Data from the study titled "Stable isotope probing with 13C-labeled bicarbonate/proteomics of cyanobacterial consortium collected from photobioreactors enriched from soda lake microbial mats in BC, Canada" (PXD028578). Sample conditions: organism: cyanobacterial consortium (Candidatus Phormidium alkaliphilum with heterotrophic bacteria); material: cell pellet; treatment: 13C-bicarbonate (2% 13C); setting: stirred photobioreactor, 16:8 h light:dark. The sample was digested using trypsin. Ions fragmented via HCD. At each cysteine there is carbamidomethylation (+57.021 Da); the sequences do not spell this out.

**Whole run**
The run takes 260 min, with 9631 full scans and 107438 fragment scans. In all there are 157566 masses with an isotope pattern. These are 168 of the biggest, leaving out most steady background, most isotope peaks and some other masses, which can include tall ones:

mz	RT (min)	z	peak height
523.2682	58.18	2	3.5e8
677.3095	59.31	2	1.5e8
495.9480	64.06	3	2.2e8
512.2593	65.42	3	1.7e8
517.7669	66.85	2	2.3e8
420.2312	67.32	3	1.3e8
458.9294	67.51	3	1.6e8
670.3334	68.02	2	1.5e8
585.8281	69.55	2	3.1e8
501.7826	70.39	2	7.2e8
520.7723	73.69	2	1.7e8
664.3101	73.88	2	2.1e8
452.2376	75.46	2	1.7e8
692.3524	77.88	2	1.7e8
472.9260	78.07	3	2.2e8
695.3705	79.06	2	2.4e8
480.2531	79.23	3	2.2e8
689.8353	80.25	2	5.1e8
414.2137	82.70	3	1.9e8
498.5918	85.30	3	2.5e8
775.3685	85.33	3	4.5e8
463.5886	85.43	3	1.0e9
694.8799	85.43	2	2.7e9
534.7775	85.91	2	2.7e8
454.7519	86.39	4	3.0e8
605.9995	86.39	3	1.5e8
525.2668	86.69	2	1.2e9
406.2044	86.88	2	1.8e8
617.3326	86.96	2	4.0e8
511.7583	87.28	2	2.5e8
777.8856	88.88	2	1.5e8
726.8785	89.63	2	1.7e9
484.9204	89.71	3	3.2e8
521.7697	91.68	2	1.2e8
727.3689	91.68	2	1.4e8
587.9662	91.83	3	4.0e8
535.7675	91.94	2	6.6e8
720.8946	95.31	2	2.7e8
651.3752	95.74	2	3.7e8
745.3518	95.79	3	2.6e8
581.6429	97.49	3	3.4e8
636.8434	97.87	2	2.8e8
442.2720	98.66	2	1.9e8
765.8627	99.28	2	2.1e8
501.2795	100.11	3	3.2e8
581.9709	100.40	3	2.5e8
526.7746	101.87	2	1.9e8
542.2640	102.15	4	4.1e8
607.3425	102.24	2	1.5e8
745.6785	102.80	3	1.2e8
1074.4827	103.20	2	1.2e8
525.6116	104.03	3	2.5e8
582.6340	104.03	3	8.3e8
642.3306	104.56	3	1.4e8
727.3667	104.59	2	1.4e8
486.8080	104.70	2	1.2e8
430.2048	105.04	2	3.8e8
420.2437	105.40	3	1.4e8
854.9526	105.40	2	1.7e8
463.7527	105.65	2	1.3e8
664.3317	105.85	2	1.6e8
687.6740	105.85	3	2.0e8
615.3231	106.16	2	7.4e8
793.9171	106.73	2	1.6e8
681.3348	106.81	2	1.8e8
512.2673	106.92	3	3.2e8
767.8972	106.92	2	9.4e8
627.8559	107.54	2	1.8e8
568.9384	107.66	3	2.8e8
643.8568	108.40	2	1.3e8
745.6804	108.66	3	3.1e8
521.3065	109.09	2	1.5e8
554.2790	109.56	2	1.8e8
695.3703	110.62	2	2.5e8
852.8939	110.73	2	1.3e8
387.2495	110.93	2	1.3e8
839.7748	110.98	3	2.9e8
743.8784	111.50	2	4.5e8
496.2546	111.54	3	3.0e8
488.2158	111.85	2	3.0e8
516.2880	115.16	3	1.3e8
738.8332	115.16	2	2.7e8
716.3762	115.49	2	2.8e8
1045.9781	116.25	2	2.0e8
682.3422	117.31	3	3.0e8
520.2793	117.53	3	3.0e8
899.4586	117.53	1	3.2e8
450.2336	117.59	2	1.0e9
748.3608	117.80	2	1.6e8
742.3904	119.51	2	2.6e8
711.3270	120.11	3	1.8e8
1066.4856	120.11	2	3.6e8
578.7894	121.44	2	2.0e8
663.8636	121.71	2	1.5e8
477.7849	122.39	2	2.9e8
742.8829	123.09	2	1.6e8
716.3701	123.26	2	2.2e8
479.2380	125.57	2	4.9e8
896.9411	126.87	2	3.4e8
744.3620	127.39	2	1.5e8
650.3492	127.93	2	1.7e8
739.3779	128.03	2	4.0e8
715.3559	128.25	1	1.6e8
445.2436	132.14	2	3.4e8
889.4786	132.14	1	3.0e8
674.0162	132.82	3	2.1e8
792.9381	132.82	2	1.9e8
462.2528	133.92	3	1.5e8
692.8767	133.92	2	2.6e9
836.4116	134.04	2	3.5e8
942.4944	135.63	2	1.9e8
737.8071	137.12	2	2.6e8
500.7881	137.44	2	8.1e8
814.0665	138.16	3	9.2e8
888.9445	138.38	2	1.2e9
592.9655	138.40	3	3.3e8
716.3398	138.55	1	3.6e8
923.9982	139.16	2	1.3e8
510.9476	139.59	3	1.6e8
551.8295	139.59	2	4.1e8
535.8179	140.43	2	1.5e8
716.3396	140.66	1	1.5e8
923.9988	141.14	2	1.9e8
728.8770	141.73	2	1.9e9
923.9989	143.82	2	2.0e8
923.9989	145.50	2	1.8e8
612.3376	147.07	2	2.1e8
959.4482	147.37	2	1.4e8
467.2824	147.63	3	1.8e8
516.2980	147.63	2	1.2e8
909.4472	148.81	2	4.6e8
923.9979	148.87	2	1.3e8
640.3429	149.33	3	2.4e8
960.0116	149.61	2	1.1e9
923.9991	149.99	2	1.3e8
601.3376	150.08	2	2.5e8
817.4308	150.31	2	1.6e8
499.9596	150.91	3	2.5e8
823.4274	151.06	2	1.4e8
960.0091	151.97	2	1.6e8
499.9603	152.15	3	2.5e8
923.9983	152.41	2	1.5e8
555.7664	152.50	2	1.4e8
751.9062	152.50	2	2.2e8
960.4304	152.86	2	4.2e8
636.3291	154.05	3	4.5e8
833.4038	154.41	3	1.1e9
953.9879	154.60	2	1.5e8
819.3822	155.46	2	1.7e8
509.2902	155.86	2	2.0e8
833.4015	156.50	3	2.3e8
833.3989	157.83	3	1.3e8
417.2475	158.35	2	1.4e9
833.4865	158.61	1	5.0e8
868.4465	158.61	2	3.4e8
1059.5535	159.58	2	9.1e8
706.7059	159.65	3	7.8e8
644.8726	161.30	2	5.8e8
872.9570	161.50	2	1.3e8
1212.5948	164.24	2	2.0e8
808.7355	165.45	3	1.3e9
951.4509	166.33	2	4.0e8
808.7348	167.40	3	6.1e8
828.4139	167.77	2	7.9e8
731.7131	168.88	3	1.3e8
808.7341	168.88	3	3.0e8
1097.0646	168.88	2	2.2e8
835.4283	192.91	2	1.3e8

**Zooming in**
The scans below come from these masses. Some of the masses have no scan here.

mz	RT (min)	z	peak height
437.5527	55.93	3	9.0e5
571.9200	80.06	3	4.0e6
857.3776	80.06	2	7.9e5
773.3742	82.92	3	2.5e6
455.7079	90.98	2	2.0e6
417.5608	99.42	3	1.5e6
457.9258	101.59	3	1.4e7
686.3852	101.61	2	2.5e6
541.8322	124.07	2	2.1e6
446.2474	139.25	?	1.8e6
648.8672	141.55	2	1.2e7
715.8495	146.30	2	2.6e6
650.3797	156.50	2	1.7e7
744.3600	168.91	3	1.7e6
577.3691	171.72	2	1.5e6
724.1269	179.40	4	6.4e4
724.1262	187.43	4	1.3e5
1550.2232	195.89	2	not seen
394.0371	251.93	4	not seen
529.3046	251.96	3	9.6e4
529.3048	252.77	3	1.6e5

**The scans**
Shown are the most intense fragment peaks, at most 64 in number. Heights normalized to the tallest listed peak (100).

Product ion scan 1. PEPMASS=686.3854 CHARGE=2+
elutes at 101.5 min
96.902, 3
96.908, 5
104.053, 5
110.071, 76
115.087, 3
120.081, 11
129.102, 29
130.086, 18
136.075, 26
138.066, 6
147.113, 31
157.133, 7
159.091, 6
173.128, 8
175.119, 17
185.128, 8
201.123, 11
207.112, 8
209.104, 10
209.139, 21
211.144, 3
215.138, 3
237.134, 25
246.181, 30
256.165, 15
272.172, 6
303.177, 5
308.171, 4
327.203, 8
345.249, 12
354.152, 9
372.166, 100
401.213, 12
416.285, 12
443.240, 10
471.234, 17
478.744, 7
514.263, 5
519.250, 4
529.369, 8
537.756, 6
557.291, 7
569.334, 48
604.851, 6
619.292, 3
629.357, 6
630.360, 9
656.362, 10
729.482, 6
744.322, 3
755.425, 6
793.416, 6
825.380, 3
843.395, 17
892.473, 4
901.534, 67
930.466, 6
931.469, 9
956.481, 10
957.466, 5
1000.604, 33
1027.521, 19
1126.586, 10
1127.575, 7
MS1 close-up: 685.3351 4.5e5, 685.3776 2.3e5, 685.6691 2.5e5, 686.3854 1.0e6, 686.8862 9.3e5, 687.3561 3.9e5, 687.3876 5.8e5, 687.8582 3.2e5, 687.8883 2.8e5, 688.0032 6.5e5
Matched peaks: 110.071: imm(H) | 129.102: y1-H2O | 130.086: y1-NH3 | 136.075: imm(Y) | 147.113: y1 | 157.133: int. IA-CO | 173.128: int. TV-CO | 185.128: int. IA | 201.123: int. TV | 207.112: a2 | 209.104: int. AH | 209.139: int. HV-CO | 237.134: int. HV | 246.181: y2 | 308.171: int. AHV | 345.249: y3 | 354.152: b3-H2O | 372.166: b3 | 416.285: y4 | 443.240: a4 | 471.234: b4 | 478.744: b9²⁺ | 514.263: b10²⁺ | 529.369: y5 | 569.334: y11²⁺ | 604.851: y12²⁺ | 729.482: y7 | 744.322: b7 | 825.380: b8-H2O | 843.395: b8 | 901.534: y9 | 956.481: b9 | 1000.604: y10 | 1027.521: b10 | 1126.586: b11
Proposed peptides: {"YAHVGDTVIAVVK": "99%"}

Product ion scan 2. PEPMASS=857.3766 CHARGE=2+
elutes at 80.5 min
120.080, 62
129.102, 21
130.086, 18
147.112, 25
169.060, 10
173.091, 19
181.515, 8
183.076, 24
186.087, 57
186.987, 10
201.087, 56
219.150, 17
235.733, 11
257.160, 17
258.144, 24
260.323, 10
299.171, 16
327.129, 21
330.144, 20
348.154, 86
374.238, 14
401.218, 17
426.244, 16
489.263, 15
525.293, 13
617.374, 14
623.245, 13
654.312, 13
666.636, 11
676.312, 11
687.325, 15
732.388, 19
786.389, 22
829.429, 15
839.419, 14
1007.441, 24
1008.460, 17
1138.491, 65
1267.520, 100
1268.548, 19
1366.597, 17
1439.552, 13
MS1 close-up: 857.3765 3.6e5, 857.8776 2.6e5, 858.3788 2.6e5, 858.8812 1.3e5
Matched peaks: 120.080: imm(F) | 129.102: y1-H2O | 130.086: y1-NH3 | 147.112: y1 | 173.091: a2 | 183.076: b2-H2O | 201.087: b2 | 257.160: y2-H2O | 258.144: y2-NH3 | 330.144: b3-H2O | 348.154: b3 | 374.238: y3 | 489.263: y4 | 732.388: y6 | 1007.441: y8 | 1138.491: y9 | 1267.520: y10 | 1366.597: y11
Proposed peptides: {"EAFVEMCDDKDVQK": "99%"}

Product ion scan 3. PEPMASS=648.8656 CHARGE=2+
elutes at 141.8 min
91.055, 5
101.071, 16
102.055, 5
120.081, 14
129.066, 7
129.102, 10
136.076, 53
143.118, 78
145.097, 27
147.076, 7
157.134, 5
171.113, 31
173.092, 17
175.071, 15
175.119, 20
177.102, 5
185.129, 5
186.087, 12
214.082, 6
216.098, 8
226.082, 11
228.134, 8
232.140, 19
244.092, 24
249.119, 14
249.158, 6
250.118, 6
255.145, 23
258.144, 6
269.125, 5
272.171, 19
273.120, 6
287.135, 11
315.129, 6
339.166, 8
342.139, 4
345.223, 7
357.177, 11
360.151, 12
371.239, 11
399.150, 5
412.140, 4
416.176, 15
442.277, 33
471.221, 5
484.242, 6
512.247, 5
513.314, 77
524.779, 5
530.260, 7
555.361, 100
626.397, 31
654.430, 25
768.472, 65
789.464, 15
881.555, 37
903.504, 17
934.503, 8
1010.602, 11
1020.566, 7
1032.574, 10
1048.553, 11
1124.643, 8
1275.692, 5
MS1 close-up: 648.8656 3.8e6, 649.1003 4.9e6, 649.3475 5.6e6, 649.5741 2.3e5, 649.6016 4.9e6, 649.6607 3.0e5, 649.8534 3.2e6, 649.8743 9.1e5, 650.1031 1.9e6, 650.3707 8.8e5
Matched peaks: 102.055: imm(E) | 145.097: a2 | 173.092: b2 | 175.119: y1 | 232.140: y2 | 269.125: b3-H2O | 287.135: b3 | 315.129: int. ANE | 339.166: int. NEL-H2O | 345.223: y3 | 357.177: int. NEL | 399.150: b4-NH3 | 416.176: b4 | 471.221: int. NELN | 555.361: y5 | 654.430: y6 | 768.472: y7 | 881.555: y8 | 934.503: b9-H2O | 1010.602: y9 | 1124.643: y10
Proposed peptides: {"TANELNVPLLGR": "99%"}

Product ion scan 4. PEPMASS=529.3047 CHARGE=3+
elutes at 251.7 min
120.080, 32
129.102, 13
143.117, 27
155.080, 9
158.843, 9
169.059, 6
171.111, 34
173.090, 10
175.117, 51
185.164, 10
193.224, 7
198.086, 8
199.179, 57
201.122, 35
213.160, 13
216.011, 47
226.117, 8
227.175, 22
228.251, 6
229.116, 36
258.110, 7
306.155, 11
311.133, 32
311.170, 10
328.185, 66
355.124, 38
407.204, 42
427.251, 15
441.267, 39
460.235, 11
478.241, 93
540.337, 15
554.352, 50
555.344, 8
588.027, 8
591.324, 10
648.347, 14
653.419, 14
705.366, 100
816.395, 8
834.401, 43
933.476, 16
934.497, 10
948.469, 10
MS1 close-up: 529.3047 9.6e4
Matched peaks: 143.117: int. GL-CO | 155.080: int. AT-H2O | 171.111: int. GL | 173.090: int. AT | 175.117: y1 | 185.164: int. IV-CO | 199.179: a2 | 201.122: int. DL-CO | 213.160: int. IV | 227.175: b2 | 229.116: int. DL | 306.155: y2 | 328.185: int. IVD | 407.204: y3 | 427.251: int. VDLV | 441.267: b4 | 460.235: y4-H2O | 478.241: y4 | 554.352: b5 | 591.324: y5 | 648.347: y6 | 653.419: b6 | 705.366: y7 | 816.395: y8-H2O | 834.401: y8 | 933.476: y9
Proposed peptides: {"LIVDLVVEGGLATMR": "99%"}

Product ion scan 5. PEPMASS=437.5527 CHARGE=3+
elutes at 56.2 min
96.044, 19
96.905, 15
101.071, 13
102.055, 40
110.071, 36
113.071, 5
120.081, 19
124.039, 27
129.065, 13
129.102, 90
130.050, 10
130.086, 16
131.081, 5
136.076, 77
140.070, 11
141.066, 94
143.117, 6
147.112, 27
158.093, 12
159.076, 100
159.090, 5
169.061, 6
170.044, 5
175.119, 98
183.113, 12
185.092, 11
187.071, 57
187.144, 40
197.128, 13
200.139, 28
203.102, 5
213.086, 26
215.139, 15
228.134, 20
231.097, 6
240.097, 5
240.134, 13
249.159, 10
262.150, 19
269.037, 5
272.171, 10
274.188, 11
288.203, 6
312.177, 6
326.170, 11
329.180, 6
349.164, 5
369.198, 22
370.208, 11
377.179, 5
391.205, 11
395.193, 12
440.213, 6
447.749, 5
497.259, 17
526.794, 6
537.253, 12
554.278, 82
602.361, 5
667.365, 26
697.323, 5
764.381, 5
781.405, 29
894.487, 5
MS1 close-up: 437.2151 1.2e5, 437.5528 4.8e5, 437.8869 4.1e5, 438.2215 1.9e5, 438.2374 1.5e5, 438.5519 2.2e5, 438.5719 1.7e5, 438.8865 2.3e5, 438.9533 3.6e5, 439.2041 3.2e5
Matched peaks: 101.071: imm(Q) | 102.055: imm(E) | 110.071: imm(H) | 158.093: y1-NH3 | 159.076: a2 | 169.061: b2-H2O | 175.119: y1 | 187.071: b2 | 312.177: y2 | 329.180: int. TLN | 369.198: y3 | 391.205: y7²⁺ | 447.749: y8²⁺ | 497.259: y4 | 537.253: y5-NH3 | 554.278: y5 | 667.365: y6 | 764.381: y7-NH3 | 781.405: y7 | 894.487: y8
Proposed peptides: {"GEETLNLGQGHR": "99%"}

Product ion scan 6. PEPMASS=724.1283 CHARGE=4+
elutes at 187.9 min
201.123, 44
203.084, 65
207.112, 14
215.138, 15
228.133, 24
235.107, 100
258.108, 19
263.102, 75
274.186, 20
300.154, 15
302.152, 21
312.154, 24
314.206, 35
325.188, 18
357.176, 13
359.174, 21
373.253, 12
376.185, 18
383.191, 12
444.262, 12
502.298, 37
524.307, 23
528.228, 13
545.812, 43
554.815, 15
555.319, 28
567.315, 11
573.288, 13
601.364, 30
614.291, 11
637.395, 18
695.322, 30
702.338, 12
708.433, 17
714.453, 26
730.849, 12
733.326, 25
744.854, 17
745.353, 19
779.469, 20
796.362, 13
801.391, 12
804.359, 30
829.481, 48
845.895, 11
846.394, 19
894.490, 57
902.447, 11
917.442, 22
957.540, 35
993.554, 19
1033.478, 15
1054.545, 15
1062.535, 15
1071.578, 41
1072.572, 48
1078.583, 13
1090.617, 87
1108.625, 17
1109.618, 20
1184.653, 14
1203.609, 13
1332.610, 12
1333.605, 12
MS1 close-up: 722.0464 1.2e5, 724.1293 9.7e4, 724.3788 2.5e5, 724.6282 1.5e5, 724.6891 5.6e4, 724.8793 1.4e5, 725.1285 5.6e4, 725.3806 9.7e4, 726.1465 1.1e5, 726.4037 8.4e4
Matched peaks: 203.084: b2 | 228.133: int. AVG | 258.108: int. DAA | 300.154: int. GIE | 302.152: b3 | 312.154: int. PVD | 357.176: int. GIEG | 359.174: b4 | 383.191: int. PVDA | 524.307: y4 | 545.812: y10²⁺ | 567.315: int. PVDAAL | 637.395: y5 | 708.433: y6 | 779.469: y7 | 796.362: b16²⁺ | 845.895: b17²⁺ | 846.394: b17²⁺ M+1 | 894.490: y8 | 902.447: b18²⁺ | 993.554: y9 | 1090.617: y10
Proposed peptides: {"MAVGIEGIEGSTHGHDVIPVDAALTYLK": "90%"}

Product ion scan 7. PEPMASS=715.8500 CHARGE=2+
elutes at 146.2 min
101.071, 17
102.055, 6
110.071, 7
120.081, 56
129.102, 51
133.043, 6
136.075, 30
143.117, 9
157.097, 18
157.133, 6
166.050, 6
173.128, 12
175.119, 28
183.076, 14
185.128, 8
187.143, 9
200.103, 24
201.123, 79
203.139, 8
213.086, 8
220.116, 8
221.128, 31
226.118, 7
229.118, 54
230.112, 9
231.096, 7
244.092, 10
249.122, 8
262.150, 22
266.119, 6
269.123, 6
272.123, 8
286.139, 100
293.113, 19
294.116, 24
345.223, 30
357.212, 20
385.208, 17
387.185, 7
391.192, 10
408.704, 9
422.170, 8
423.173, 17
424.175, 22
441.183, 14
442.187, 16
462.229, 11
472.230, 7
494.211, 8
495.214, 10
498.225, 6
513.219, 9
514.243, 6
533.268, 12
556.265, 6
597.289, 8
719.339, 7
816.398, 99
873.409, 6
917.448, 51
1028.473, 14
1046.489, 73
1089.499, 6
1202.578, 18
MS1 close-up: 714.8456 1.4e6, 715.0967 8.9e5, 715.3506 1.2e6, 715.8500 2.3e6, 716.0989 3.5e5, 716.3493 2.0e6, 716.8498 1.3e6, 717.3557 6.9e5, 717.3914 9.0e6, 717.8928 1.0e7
Matched peaks: 102.055: imm(E) | 129.102: int. GV-CO | 157.097: int. GV | 175.119: y1 | 201.123: a2 | 213.086: int. ET-H2O | 229.118: b2 | 231.096: int. ET | 262.150: y2 | 272.123: int. AAE | 286.139: b3 | 357.212: a4 | 385.208: b4 | 387.185: int. GVET | 391.192: y3 | 408.704: y7²⁺ | 462.229: y4 | 533.268: y5 | 597.289: b6-H2O | 719.339: y6 | 816.398: y7 | 917.448: y8 | 1028.473: y9-H2O | 1046.489: y9 | 1202.578: y11
Proposed peptides: {"DLGVETPWAAESR": "99%"}

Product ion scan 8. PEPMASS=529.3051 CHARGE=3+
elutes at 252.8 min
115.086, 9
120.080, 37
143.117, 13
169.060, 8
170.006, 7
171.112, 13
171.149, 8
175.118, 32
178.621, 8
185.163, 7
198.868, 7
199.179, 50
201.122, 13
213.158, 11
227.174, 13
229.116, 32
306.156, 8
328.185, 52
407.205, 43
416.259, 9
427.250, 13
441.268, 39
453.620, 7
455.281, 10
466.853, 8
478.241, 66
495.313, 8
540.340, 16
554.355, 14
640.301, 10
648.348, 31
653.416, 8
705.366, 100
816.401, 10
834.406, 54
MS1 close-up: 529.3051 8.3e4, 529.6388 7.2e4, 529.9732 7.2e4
The same precursor as scan 4. Recurring here: that scan's b6, y1, y2, y3, y4, y6, y7 and y8.
Matched peaks: 143.117: int. GL-CO | 171.112: int. GL | 175.118: y1 | 185.163: int. IV-CO | 199.179: a2 | 201.122: int. DL-CO | 213.158: int. IV | 227.174: b2 | 229.116: int. DL | 306.156: y2 | 328.185: int. IVD | 407.205: y3 | 427.250: int. VDLV | 441.268: b4 | 478.241: y4 | 554.355: b5 | 648.348: y6 | 653.416: b6 | 705.366: y7 | 816.401: y8-H2O | 834.406: y8
Proposed peptides: {"LIVDLVVEGGLATMR": "99%"}

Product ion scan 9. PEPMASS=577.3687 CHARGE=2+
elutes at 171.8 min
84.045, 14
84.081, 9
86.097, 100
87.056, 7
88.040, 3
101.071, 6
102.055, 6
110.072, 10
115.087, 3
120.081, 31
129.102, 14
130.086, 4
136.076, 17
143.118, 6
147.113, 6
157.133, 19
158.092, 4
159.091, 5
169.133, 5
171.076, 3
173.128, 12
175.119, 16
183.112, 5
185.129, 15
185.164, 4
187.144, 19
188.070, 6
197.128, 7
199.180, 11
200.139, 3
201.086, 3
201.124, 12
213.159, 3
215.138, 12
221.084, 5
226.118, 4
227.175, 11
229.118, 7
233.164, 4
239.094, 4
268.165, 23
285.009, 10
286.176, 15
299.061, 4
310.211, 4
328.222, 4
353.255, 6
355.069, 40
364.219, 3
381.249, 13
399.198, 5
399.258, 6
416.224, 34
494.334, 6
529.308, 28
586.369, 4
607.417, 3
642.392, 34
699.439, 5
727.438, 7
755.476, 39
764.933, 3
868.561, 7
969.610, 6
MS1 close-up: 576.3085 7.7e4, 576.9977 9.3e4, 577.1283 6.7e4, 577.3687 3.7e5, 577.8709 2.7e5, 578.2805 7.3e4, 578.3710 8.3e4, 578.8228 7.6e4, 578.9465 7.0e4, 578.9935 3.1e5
Matched peaks: 86.097: imm(L/I) | 157.133: a2 | 158.092: y1-NH3 | 175.119: y1 | 185.129: b2 | 187.144: int. LT-CO | 197.128: int. LT-H2O | 199.180: int. IL-CO | 215.138: int. LT | 227.175: int. IL | 268.165: b3-H2O | 286.176: b3 | 310.211: int. LTI-H2O | 328.222: int. LTI | 381.249: b4-H2O | 399.198: y4-NH3 | 399.258: b4 | 416.224: y4 | 494.334: b5-H2O | 529.308: y5 | 607.417: b6-H2O | 642.392: y6 | 755.476: y7 | 868.561: y8 | 969.610: y9
Proposed peptides: {"ALTILLLPGSR": "99%"}

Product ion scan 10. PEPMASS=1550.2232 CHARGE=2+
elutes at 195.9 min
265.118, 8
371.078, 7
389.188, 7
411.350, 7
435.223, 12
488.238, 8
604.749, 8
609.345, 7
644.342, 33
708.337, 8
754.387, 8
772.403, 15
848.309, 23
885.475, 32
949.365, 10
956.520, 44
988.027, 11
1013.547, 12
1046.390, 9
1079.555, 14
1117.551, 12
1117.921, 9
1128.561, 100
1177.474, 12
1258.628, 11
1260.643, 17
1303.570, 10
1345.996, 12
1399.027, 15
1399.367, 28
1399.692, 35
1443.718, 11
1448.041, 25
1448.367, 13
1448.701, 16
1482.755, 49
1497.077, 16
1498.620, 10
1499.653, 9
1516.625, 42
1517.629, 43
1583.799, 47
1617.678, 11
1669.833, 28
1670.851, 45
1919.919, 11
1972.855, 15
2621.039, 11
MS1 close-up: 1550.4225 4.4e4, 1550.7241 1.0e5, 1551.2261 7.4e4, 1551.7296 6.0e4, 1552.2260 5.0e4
Matched peaks: 265.118: y2-H2O | 389.188: b3 | 435.223: y4-H2O | 644.342: b6 | 754.387: b7-H2O | 772.403: b7 | 885.475: b8 | 956.520: b9 | 1013.547: b10 | 1128.561: b11 | 1482.755: b15 | 1498.620: y14-H2O | 1516.625: y14 | 1517.629: y14 M+1 | 1583.799: b16 | 1617.678: y15
Proposed peptides: {"MKEAALQIAGDPSGITPGDCSSLMSEIGTY": "90%"}

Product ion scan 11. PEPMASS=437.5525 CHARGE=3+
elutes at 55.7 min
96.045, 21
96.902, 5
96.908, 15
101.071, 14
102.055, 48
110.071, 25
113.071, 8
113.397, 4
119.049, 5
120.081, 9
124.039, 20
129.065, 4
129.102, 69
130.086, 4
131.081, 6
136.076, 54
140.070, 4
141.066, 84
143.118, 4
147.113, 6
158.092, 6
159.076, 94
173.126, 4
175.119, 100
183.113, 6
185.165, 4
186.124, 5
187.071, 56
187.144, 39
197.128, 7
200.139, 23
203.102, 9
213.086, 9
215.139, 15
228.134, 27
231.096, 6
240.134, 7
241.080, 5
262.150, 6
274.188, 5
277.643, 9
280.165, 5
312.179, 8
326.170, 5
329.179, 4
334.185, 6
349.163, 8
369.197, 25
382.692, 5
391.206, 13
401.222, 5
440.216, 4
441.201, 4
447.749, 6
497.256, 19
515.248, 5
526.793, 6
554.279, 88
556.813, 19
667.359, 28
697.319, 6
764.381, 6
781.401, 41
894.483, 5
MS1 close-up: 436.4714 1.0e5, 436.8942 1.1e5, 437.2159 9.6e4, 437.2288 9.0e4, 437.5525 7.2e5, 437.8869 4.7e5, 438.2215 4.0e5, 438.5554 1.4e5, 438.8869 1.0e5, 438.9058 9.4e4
The same precursor as scan 5. Shared peaks include scan 5's y3, y4, y5, y6, y7, y7²⁺, y8 and y8²⁺.
Matched peaks: 101.071: imm(Q) | 102.055: imm(E) | 110.071: imm(H) | 158.092: y1-NH3 | 159.076: a2 | 175.119: y1 | 187.071: b2 | 187.144: int. TL-CO | 197.128: int. TL-H2O | 200.139: int. LN-CO | 203.102: int. ET-CO | 213.086: int. ET-H2O | 215.139: int. TL | 228.134: int. LN | 231.096: int. ET | 277.643: y5²⁺ | 312.179: y2 | 329.179: int. TLN | 334.185: y6²⁺ | 369.197: y3 | 382.692: y7-NH3²⁺ | 391.206: y7²⁺ | 447.749: y8²⁺ | 497.256: y4 | 554.279: y5 | 667.359: y6 | 764.381: y7-NH3 | 781.401: y7 | 894.483: y8
Proposed peptides: {"GEETLNLGQGHR": "99%"}

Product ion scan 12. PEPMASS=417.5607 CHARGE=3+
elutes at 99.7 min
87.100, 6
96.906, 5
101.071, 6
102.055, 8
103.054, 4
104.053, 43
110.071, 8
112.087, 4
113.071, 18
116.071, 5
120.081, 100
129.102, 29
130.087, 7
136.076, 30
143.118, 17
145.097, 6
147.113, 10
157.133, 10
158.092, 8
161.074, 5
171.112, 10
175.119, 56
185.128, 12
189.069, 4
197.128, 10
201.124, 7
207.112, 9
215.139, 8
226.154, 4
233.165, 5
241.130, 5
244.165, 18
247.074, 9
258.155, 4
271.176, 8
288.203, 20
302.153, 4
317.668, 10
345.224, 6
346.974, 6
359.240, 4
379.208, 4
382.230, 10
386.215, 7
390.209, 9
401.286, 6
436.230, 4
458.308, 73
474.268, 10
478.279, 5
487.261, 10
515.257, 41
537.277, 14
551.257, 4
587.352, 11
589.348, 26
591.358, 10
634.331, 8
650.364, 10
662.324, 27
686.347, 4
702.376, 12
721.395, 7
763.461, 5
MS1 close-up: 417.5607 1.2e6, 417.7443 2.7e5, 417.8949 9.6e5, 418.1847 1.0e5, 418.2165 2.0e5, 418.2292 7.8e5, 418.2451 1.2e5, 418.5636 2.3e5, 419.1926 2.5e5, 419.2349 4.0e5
Matched peaks: 101.071: imm(Q) | 102.055: imm(E) | 104.053: imm(M) | 112.087: imm(R-NH3) | 120.081: imm(F) | 143.118: int. GL-CO | 158.092: y1-NH3 | 161.074: int. MG-CO | 171.112: int. GL | 175.119: y1 | 189.069: int. MG | 241.130: b2-NH3 | 258.155: b2 | 271.176: y2-NH3 | 288.203: y2 | 302.153: int. MGL | 386.215: b3 | 401.286: y3 | 458.308: y4 | 487.261: a4 | 515.257: b4 | 589.348: y5 | 634.331: a5 | 662.324: b5
Proposed peptides: {"TRQEFMGLIR": "99%"}

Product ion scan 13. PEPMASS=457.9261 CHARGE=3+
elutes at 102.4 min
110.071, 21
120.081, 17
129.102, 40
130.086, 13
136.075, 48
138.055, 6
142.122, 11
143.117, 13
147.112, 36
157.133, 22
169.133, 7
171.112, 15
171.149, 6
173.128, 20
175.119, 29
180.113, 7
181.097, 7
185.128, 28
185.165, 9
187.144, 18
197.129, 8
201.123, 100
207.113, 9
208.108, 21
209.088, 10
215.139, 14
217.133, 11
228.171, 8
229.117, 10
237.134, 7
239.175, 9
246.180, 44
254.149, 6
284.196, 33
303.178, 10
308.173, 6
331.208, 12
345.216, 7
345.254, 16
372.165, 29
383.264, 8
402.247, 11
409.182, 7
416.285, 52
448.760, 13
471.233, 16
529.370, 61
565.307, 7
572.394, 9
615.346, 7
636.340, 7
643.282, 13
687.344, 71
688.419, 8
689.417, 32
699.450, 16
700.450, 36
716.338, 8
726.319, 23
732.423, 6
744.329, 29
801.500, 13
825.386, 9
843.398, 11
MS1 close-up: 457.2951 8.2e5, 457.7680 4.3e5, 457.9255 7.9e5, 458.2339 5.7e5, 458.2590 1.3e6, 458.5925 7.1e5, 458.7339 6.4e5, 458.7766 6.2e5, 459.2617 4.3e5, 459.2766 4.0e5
Same neutral mass as scan 1, at another charge. Shared peaks include that scan's b3, b4, b7, b8, y1, y2, y4 and y5.
Matched peaks: 110.071: imm(H) | 129.102: y1-H2O | 130.086: y1-NH3 | 136.075: imm(Y) | 147.112: y1 | 173.128: y3²⁺ | 207.113: a2 | 228.171: y2-H2O | 246.180: y2 | 284.196: int. VIA | 308.173: int. AHV | 372.165: b3 | 383.264: int. VIAV | 409.182: int. HVGD | 416.285: y4 | 471.233: b4 | 529.370: y5 | 643.282: b6 | 716.338: a7 | 726.319: b7-H2O | 744.329: b7 | 825.386: b8-H2O | 843.398: b8
Proposed peptides: {"YAHVGDTVIAVVK": "99%"}

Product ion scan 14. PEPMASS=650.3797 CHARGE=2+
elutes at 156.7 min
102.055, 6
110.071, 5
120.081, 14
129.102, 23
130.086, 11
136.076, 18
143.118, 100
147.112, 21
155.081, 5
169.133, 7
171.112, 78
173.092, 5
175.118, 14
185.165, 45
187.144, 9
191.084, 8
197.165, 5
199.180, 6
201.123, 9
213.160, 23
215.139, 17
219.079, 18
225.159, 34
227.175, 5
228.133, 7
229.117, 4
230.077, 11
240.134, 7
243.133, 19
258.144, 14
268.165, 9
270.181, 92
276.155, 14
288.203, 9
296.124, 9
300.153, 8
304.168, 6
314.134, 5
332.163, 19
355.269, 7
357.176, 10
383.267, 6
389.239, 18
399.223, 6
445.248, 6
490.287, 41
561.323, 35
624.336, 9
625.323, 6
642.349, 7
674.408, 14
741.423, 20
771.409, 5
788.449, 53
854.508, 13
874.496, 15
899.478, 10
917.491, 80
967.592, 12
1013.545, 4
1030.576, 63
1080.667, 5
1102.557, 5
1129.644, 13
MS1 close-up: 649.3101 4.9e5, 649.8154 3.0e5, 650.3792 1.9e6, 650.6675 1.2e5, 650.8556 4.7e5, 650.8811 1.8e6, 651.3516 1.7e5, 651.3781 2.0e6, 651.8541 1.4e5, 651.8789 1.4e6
Matched peaks: 102.055: imm(E) | 129.102: y1-H2O | 130.086: y1-NH3 | 143.118: a2 | 147.112: y1 | 155.081: int. AT-H2O | 171.112: b2 | 173.092: int. AT | 185.165: int. LV-CO | 187.144: int. TL-CO | 213.160: int. LV | 215.139: int. TL | 228.133: int. NL | 243.133: int. LE | 258.144: y2-H2O | 270.181: b3 | 276.155: y2 | 355.269: a4 | 357.176: int. LEN | 383.267: b4 | 389.239: y3 | 490.287: y4 | 561.323: y5 | 674.408: y6 | 788.449: y7 | 899.478: y8-H2O | 917.491: y8 | 1013.545: y9-NH3 | 1030.576: y9 | 1129.644: y10
Proposed peptides: {"GLVLENLATLEK": "99%"}

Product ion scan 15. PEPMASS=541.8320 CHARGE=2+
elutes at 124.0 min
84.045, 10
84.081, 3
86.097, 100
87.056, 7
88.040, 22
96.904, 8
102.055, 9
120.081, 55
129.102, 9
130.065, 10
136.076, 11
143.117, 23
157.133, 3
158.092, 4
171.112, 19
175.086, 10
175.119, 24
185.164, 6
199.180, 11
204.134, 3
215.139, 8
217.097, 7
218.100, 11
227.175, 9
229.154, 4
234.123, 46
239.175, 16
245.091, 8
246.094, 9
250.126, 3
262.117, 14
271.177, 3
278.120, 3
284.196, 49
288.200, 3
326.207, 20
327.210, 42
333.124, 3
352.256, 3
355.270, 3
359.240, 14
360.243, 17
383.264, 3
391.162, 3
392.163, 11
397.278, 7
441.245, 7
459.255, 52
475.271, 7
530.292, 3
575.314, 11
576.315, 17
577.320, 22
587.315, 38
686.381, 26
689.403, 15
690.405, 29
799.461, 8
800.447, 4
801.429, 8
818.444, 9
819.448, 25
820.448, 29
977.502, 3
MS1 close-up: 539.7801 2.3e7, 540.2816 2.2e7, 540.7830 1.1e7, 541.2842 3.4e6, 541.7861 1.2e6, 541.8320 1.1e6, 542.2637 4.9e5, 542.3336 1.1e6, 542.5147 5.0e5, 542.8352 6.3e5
Matched peaks: 84.081: imm(K-NH3) | 86.097: imm(L/I) | 129.102: y1-H2O | 143.117: a2 | 171.112: b2 | 204.134: y2 | 284.196: b3 | 383.264: int. LLVG | 397.278: b4 | 441.245: y5-H2O | 459.255: y5 | 530.292: y6 | 587.315: y7 | 686.381: y8 | 799.461: y9
Proposed peptides: {"GLLLVGAPGTGK": "99%"}

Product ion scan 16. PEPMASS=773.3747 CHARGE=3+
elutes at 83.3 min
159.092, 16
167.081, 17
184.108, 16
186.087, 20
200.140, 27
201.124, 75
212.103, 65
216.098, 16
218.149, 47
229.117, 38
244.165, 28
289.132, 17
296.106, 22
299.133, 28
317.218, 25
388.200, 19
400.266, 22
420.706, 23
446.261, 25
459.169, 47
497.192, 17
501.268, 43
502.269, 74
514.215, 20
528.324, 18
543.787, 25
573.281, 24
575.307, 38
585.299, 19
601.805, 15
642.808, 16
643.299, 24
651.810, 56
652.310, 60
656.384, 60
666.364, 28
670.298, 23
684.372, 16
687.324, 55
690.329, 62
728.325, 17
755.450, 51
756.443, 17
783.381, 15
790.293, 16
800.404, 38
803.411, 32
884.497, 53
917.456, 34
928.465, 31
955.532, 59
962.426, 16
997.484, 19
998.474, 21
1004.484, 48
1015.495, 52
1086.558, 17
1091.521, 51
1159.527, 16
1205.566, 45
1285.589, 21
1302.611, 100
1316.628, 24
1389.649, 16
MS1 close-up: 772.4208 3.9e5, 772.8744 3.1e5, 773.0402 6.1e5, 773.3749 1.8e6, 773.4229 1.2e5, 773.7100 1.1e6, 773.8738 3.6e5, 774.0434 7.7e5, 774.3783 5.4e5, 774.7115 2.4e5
Matched peaks: 184.108: int. PN-CO | 186.087: int. NA | 200.140: y2-H2O | 201.124: y2-NH3 | 212.103: int. PN | 216.098: int. GAS | 218.149: y2 | 229.117: int. ID | 289.132: b2 | 299.133: int. SPN | 317.218: y3 | 388.200: b3 | 420.706: b8-NH3²⁺ | 446.261: y4 | 573.281: b5 | 575.307: y5 | 642.808: y12-H2O²⁺ | 643.299: y12-NH3²⁺ | 651.810: y12²⁺ | 652.310: y12²⁺ M+1 | 670.298: b6-NH3 | 687.324: b6 | 690.329: y6 | 783.381: b7-NH3 | 800.404: b7 | 803.411: y7 | 917.456: y8 | 928.465: b9 | 997.484: b10-H2O | 998.474: b10-NH3 | 1004.484: y9 | 1015.495: b10 | 1091.521: y10 | 1205.566: y11 | 1285.589: y12-NH3 | 1302.611: y12 | 1389.649: y13
Proposed peptides: {"CKVNANIGASPNSSNIDEEVAK selected as M+1": "99%"}

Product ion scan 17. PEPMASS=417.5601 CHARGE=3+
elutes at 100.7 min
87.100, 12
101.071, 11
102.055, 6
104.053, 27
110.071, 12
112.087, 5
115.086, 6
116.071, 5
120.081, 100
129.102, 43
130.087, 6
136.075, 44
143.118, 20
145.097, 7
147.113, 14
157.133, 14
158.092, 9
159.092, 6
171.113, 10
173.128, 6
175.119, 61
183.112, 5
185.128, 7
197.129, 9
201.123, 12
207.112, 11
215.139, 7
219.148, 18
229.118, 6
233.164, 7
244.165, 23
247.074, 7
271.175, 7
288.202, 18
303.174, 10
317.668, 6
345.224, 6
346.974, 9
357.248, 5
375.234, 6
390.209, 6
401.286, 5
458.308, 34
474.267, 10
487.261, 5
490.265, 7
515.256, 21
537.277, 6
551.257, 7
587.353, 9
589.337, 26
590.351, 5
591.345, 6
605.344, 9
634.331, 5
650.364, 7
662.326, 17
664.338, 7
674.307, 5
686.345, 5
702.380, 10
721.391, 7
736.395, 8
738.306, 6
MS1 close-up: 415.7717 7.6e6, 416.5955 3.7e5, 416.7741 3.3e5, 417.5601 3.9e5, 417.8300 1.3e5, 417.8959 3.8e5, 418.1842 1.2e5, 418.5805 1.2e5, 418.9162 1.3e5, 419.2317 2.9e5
Same precursor as scan 12. Recurring here: that scan's b4, b5, y1, y2, y3 and y4.
Matched peaks: 101.071: imm(Q) | 102.055: imm(E) | 104.053: imm(M) | 112.087: imm(R-NH3) | 120.081: imm(F) | 158.092: y1-NH3 | 175.119: y1 | 271.175: y2-NH3 | 288.202: y2 | 401.286: y3 | 458.308: y4 | 487.261: a4 | 515.256: b4 | 634.331: a5 | 662.326: b5
Proposed peptides: {"TRQEFMGLIR": "99%"}

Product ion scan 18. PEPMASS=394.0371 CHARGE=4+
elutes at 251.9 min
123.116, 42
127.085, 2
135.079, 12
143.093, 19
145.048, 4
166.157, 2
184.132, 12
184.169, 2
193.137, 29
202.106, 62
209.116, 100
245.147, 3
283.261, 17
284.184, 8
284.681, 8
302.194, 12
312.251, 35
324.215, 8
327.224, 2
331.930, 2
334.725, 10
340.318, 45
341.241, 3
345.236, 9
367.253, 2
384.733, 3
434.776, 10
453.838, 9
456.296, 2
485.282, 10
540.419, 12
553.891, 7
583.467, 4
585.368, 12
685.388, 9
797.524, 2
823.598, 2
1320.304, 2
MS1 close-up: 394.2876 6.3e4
Matched peaks: -
Proposed peptides: unknown

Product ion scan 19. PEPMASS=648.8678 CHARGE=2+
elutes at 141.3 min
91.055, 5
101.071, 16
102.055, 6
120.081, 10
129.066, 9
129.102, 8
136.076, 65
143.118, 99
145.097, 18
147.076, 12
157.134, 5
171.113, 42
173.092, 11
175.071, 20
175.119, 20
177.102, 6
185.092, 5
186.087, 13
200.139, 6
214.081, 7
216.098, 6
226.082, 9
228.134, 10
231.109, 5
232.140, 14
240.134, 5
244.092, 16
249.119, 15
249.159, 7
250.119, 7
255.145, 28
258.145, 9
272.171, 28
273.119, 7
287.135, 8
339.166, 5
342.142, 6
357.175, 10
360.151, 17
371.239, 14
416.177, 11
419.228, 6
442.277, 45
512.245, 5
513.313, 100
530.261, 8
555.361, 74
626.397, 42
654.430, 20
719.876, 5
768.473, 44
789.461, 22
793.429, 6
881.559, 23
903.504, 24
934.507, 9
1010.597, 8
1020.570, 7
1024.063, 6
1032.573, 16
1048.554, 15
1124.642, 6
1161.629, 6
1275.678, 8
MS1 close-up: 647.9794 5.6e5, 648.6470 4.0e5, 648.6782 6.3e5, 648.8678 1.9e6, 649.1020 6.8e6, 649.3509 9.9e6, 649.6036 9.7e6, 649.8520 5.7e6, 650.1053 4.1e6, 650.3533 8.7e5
The same precursor as scan 3. Shared peaks include scan 3's y1, y2, y5, y6, y7, y8, y9 and y10.
Matched peaks: 102.055: imm(E) | 145.097: a2 | 173.092: b2 | 175.119: y1 | 232.140: y2 | 287.135: b3 | 339.166: int. NEL-H2O | 357.175: int. NEL | 416.177: b4 | 555.361: y5 | 654.430: y6 | 768.473: y7 | 881.559: y8 | 934.507: b9-H2O | 1010.597: y9 | 1124.642: y10
Proposed peptides: {"TANELNVPLLGR": "98%"}

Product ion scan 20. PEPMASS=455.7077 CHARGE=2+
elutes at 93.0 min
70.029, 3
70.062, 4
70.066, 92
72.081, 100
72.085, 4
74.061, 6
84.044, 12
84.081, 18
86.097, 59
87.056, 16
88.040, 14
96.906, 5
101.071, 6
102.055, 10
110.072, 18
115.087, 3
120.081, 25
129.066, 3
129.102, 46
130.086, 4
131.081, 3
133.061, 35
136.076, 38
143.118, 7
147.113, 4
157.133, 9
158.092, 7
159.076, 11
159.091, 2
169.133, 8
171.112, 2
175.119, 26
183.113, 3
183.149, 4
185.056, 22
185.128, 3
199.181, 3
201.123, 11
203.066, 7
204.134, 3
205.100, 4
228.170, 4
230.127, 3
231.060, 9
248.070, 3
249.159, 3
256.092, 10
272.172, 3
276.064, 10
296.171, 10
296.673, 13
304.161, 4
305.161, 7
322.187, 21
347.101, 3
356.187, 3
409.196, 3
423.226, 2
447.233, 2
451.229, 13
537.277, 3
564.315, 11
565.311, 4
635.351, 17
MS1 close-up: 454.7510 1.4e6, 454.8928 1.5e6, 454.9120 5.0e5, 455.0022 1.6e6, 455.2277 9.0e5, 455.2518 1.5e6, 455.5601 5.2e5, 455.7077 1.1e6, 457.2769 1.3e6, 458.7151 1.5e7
Matched peaks: 84.044: imm(E-H2O) | 86.097: imm(L/I) | 88.040: a1 | 102.055: imm(E) | 120.081: imm(F) | 158.092: y1-NH3 | 175.119: y1 | 248.070: a2 | 276.064: b2 | 305.161: y2-NH3 | 322.187: y2 | 347.101: b3 | 451.229: y3 | 564.315: y4 | 635.351: y5
Proposed peptides: {"DCAIEFR": "98%"}

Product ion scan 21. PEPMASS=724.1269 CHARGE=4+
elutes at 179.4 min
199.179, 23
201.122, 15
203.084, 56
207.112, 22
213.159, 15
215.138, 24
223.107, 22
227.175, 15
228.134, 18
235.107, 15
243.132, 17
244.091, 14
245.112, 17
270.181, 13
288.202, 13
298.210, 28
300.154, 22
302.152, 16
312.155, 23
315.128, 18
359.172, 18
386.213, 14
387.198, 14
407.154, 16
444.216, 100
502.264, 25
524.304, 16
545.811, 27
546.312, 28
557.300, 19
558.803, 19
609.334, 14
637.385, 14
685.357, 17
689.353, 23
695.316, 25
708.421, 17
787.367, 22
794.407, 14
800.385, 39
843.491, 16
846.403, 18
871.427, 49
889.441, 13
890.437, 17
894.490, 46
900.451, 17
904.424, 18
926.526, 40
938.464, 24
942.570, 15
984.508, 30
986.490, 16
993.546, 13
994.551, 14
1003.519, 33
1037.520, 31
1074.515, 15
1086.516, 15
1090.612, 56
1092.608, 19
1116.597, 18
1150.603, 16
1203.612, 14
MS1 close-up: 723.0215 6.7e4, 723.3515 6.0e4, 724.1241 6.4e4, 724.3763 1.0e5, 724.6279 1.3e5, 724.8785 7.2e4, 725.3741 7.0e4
The same precursor as scan 6, but 9 min earlier. Shared peaks include that scan's b4, y4, y5, y6, y8, y9, y10 and y10²⁺.
Matched peaks: 203.084: b2 | 228.134: int. AVG | 270.181: int. VGI | 300.154: int. GIE | 302.152: b3 | 312.155: int. PVD | 359.172: b4 | 524.304: y4 | 545.811: y10²⁺ | 546.312: y10²⁺ M+1 | 637.385: y5 | 708.421: y6 | 787.367: b16-H2O²⁺ | 894.490: y8 | 900.451: b9 | 993.546: y9 | 994.551: y9 M+1 | 1090.612: y10
Proposed peptides: {"MAVGIEGIEGSTHGHDVIPVDAALTYLK": "90%"}

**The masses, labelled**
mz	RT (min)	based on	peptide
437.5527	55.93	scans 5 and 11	GEETLNLGQGHR
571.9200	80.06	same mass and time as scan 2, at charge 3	EAFVEMCDDKDVQK
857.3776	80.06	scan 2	EAFVEMCDDKDVQK
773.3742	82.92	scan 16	CKVNANIGASPNSSNIDEEVAK selected as M+1
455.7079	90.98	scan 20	DCAIEFR
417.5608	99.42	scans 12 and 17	TRQEFMGLIR
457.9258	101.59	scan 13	YAHVGDTVIAVVK
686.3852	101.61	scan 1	YAHVGDTVIAVVK
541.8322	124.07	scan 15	GLLLVGAPGTGK
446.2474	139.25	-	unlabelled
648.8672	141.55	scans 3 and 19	TANELNVPLLGR
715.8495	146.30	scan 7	DLGVETPWAAESR
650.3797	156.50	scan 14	GLVLENLATLEK
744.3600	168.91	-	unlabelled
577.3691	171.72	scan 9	ALTILLLPGSR
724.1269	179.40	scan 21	MAVGIEGIEGSTHGHDVIPVDAALTYLK
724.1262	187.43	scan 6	MAVGIEGIEGSTHGHDVIPVDAALTYLK
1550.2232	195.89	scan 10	MKEAALQIAGDPSGITPGDCSSLMSEIGTY
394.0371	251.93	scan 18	unlabelled
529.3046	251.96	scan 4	LIVDLVVEGGLATMR
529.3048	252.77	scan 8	LIVDLVVEGGLATMR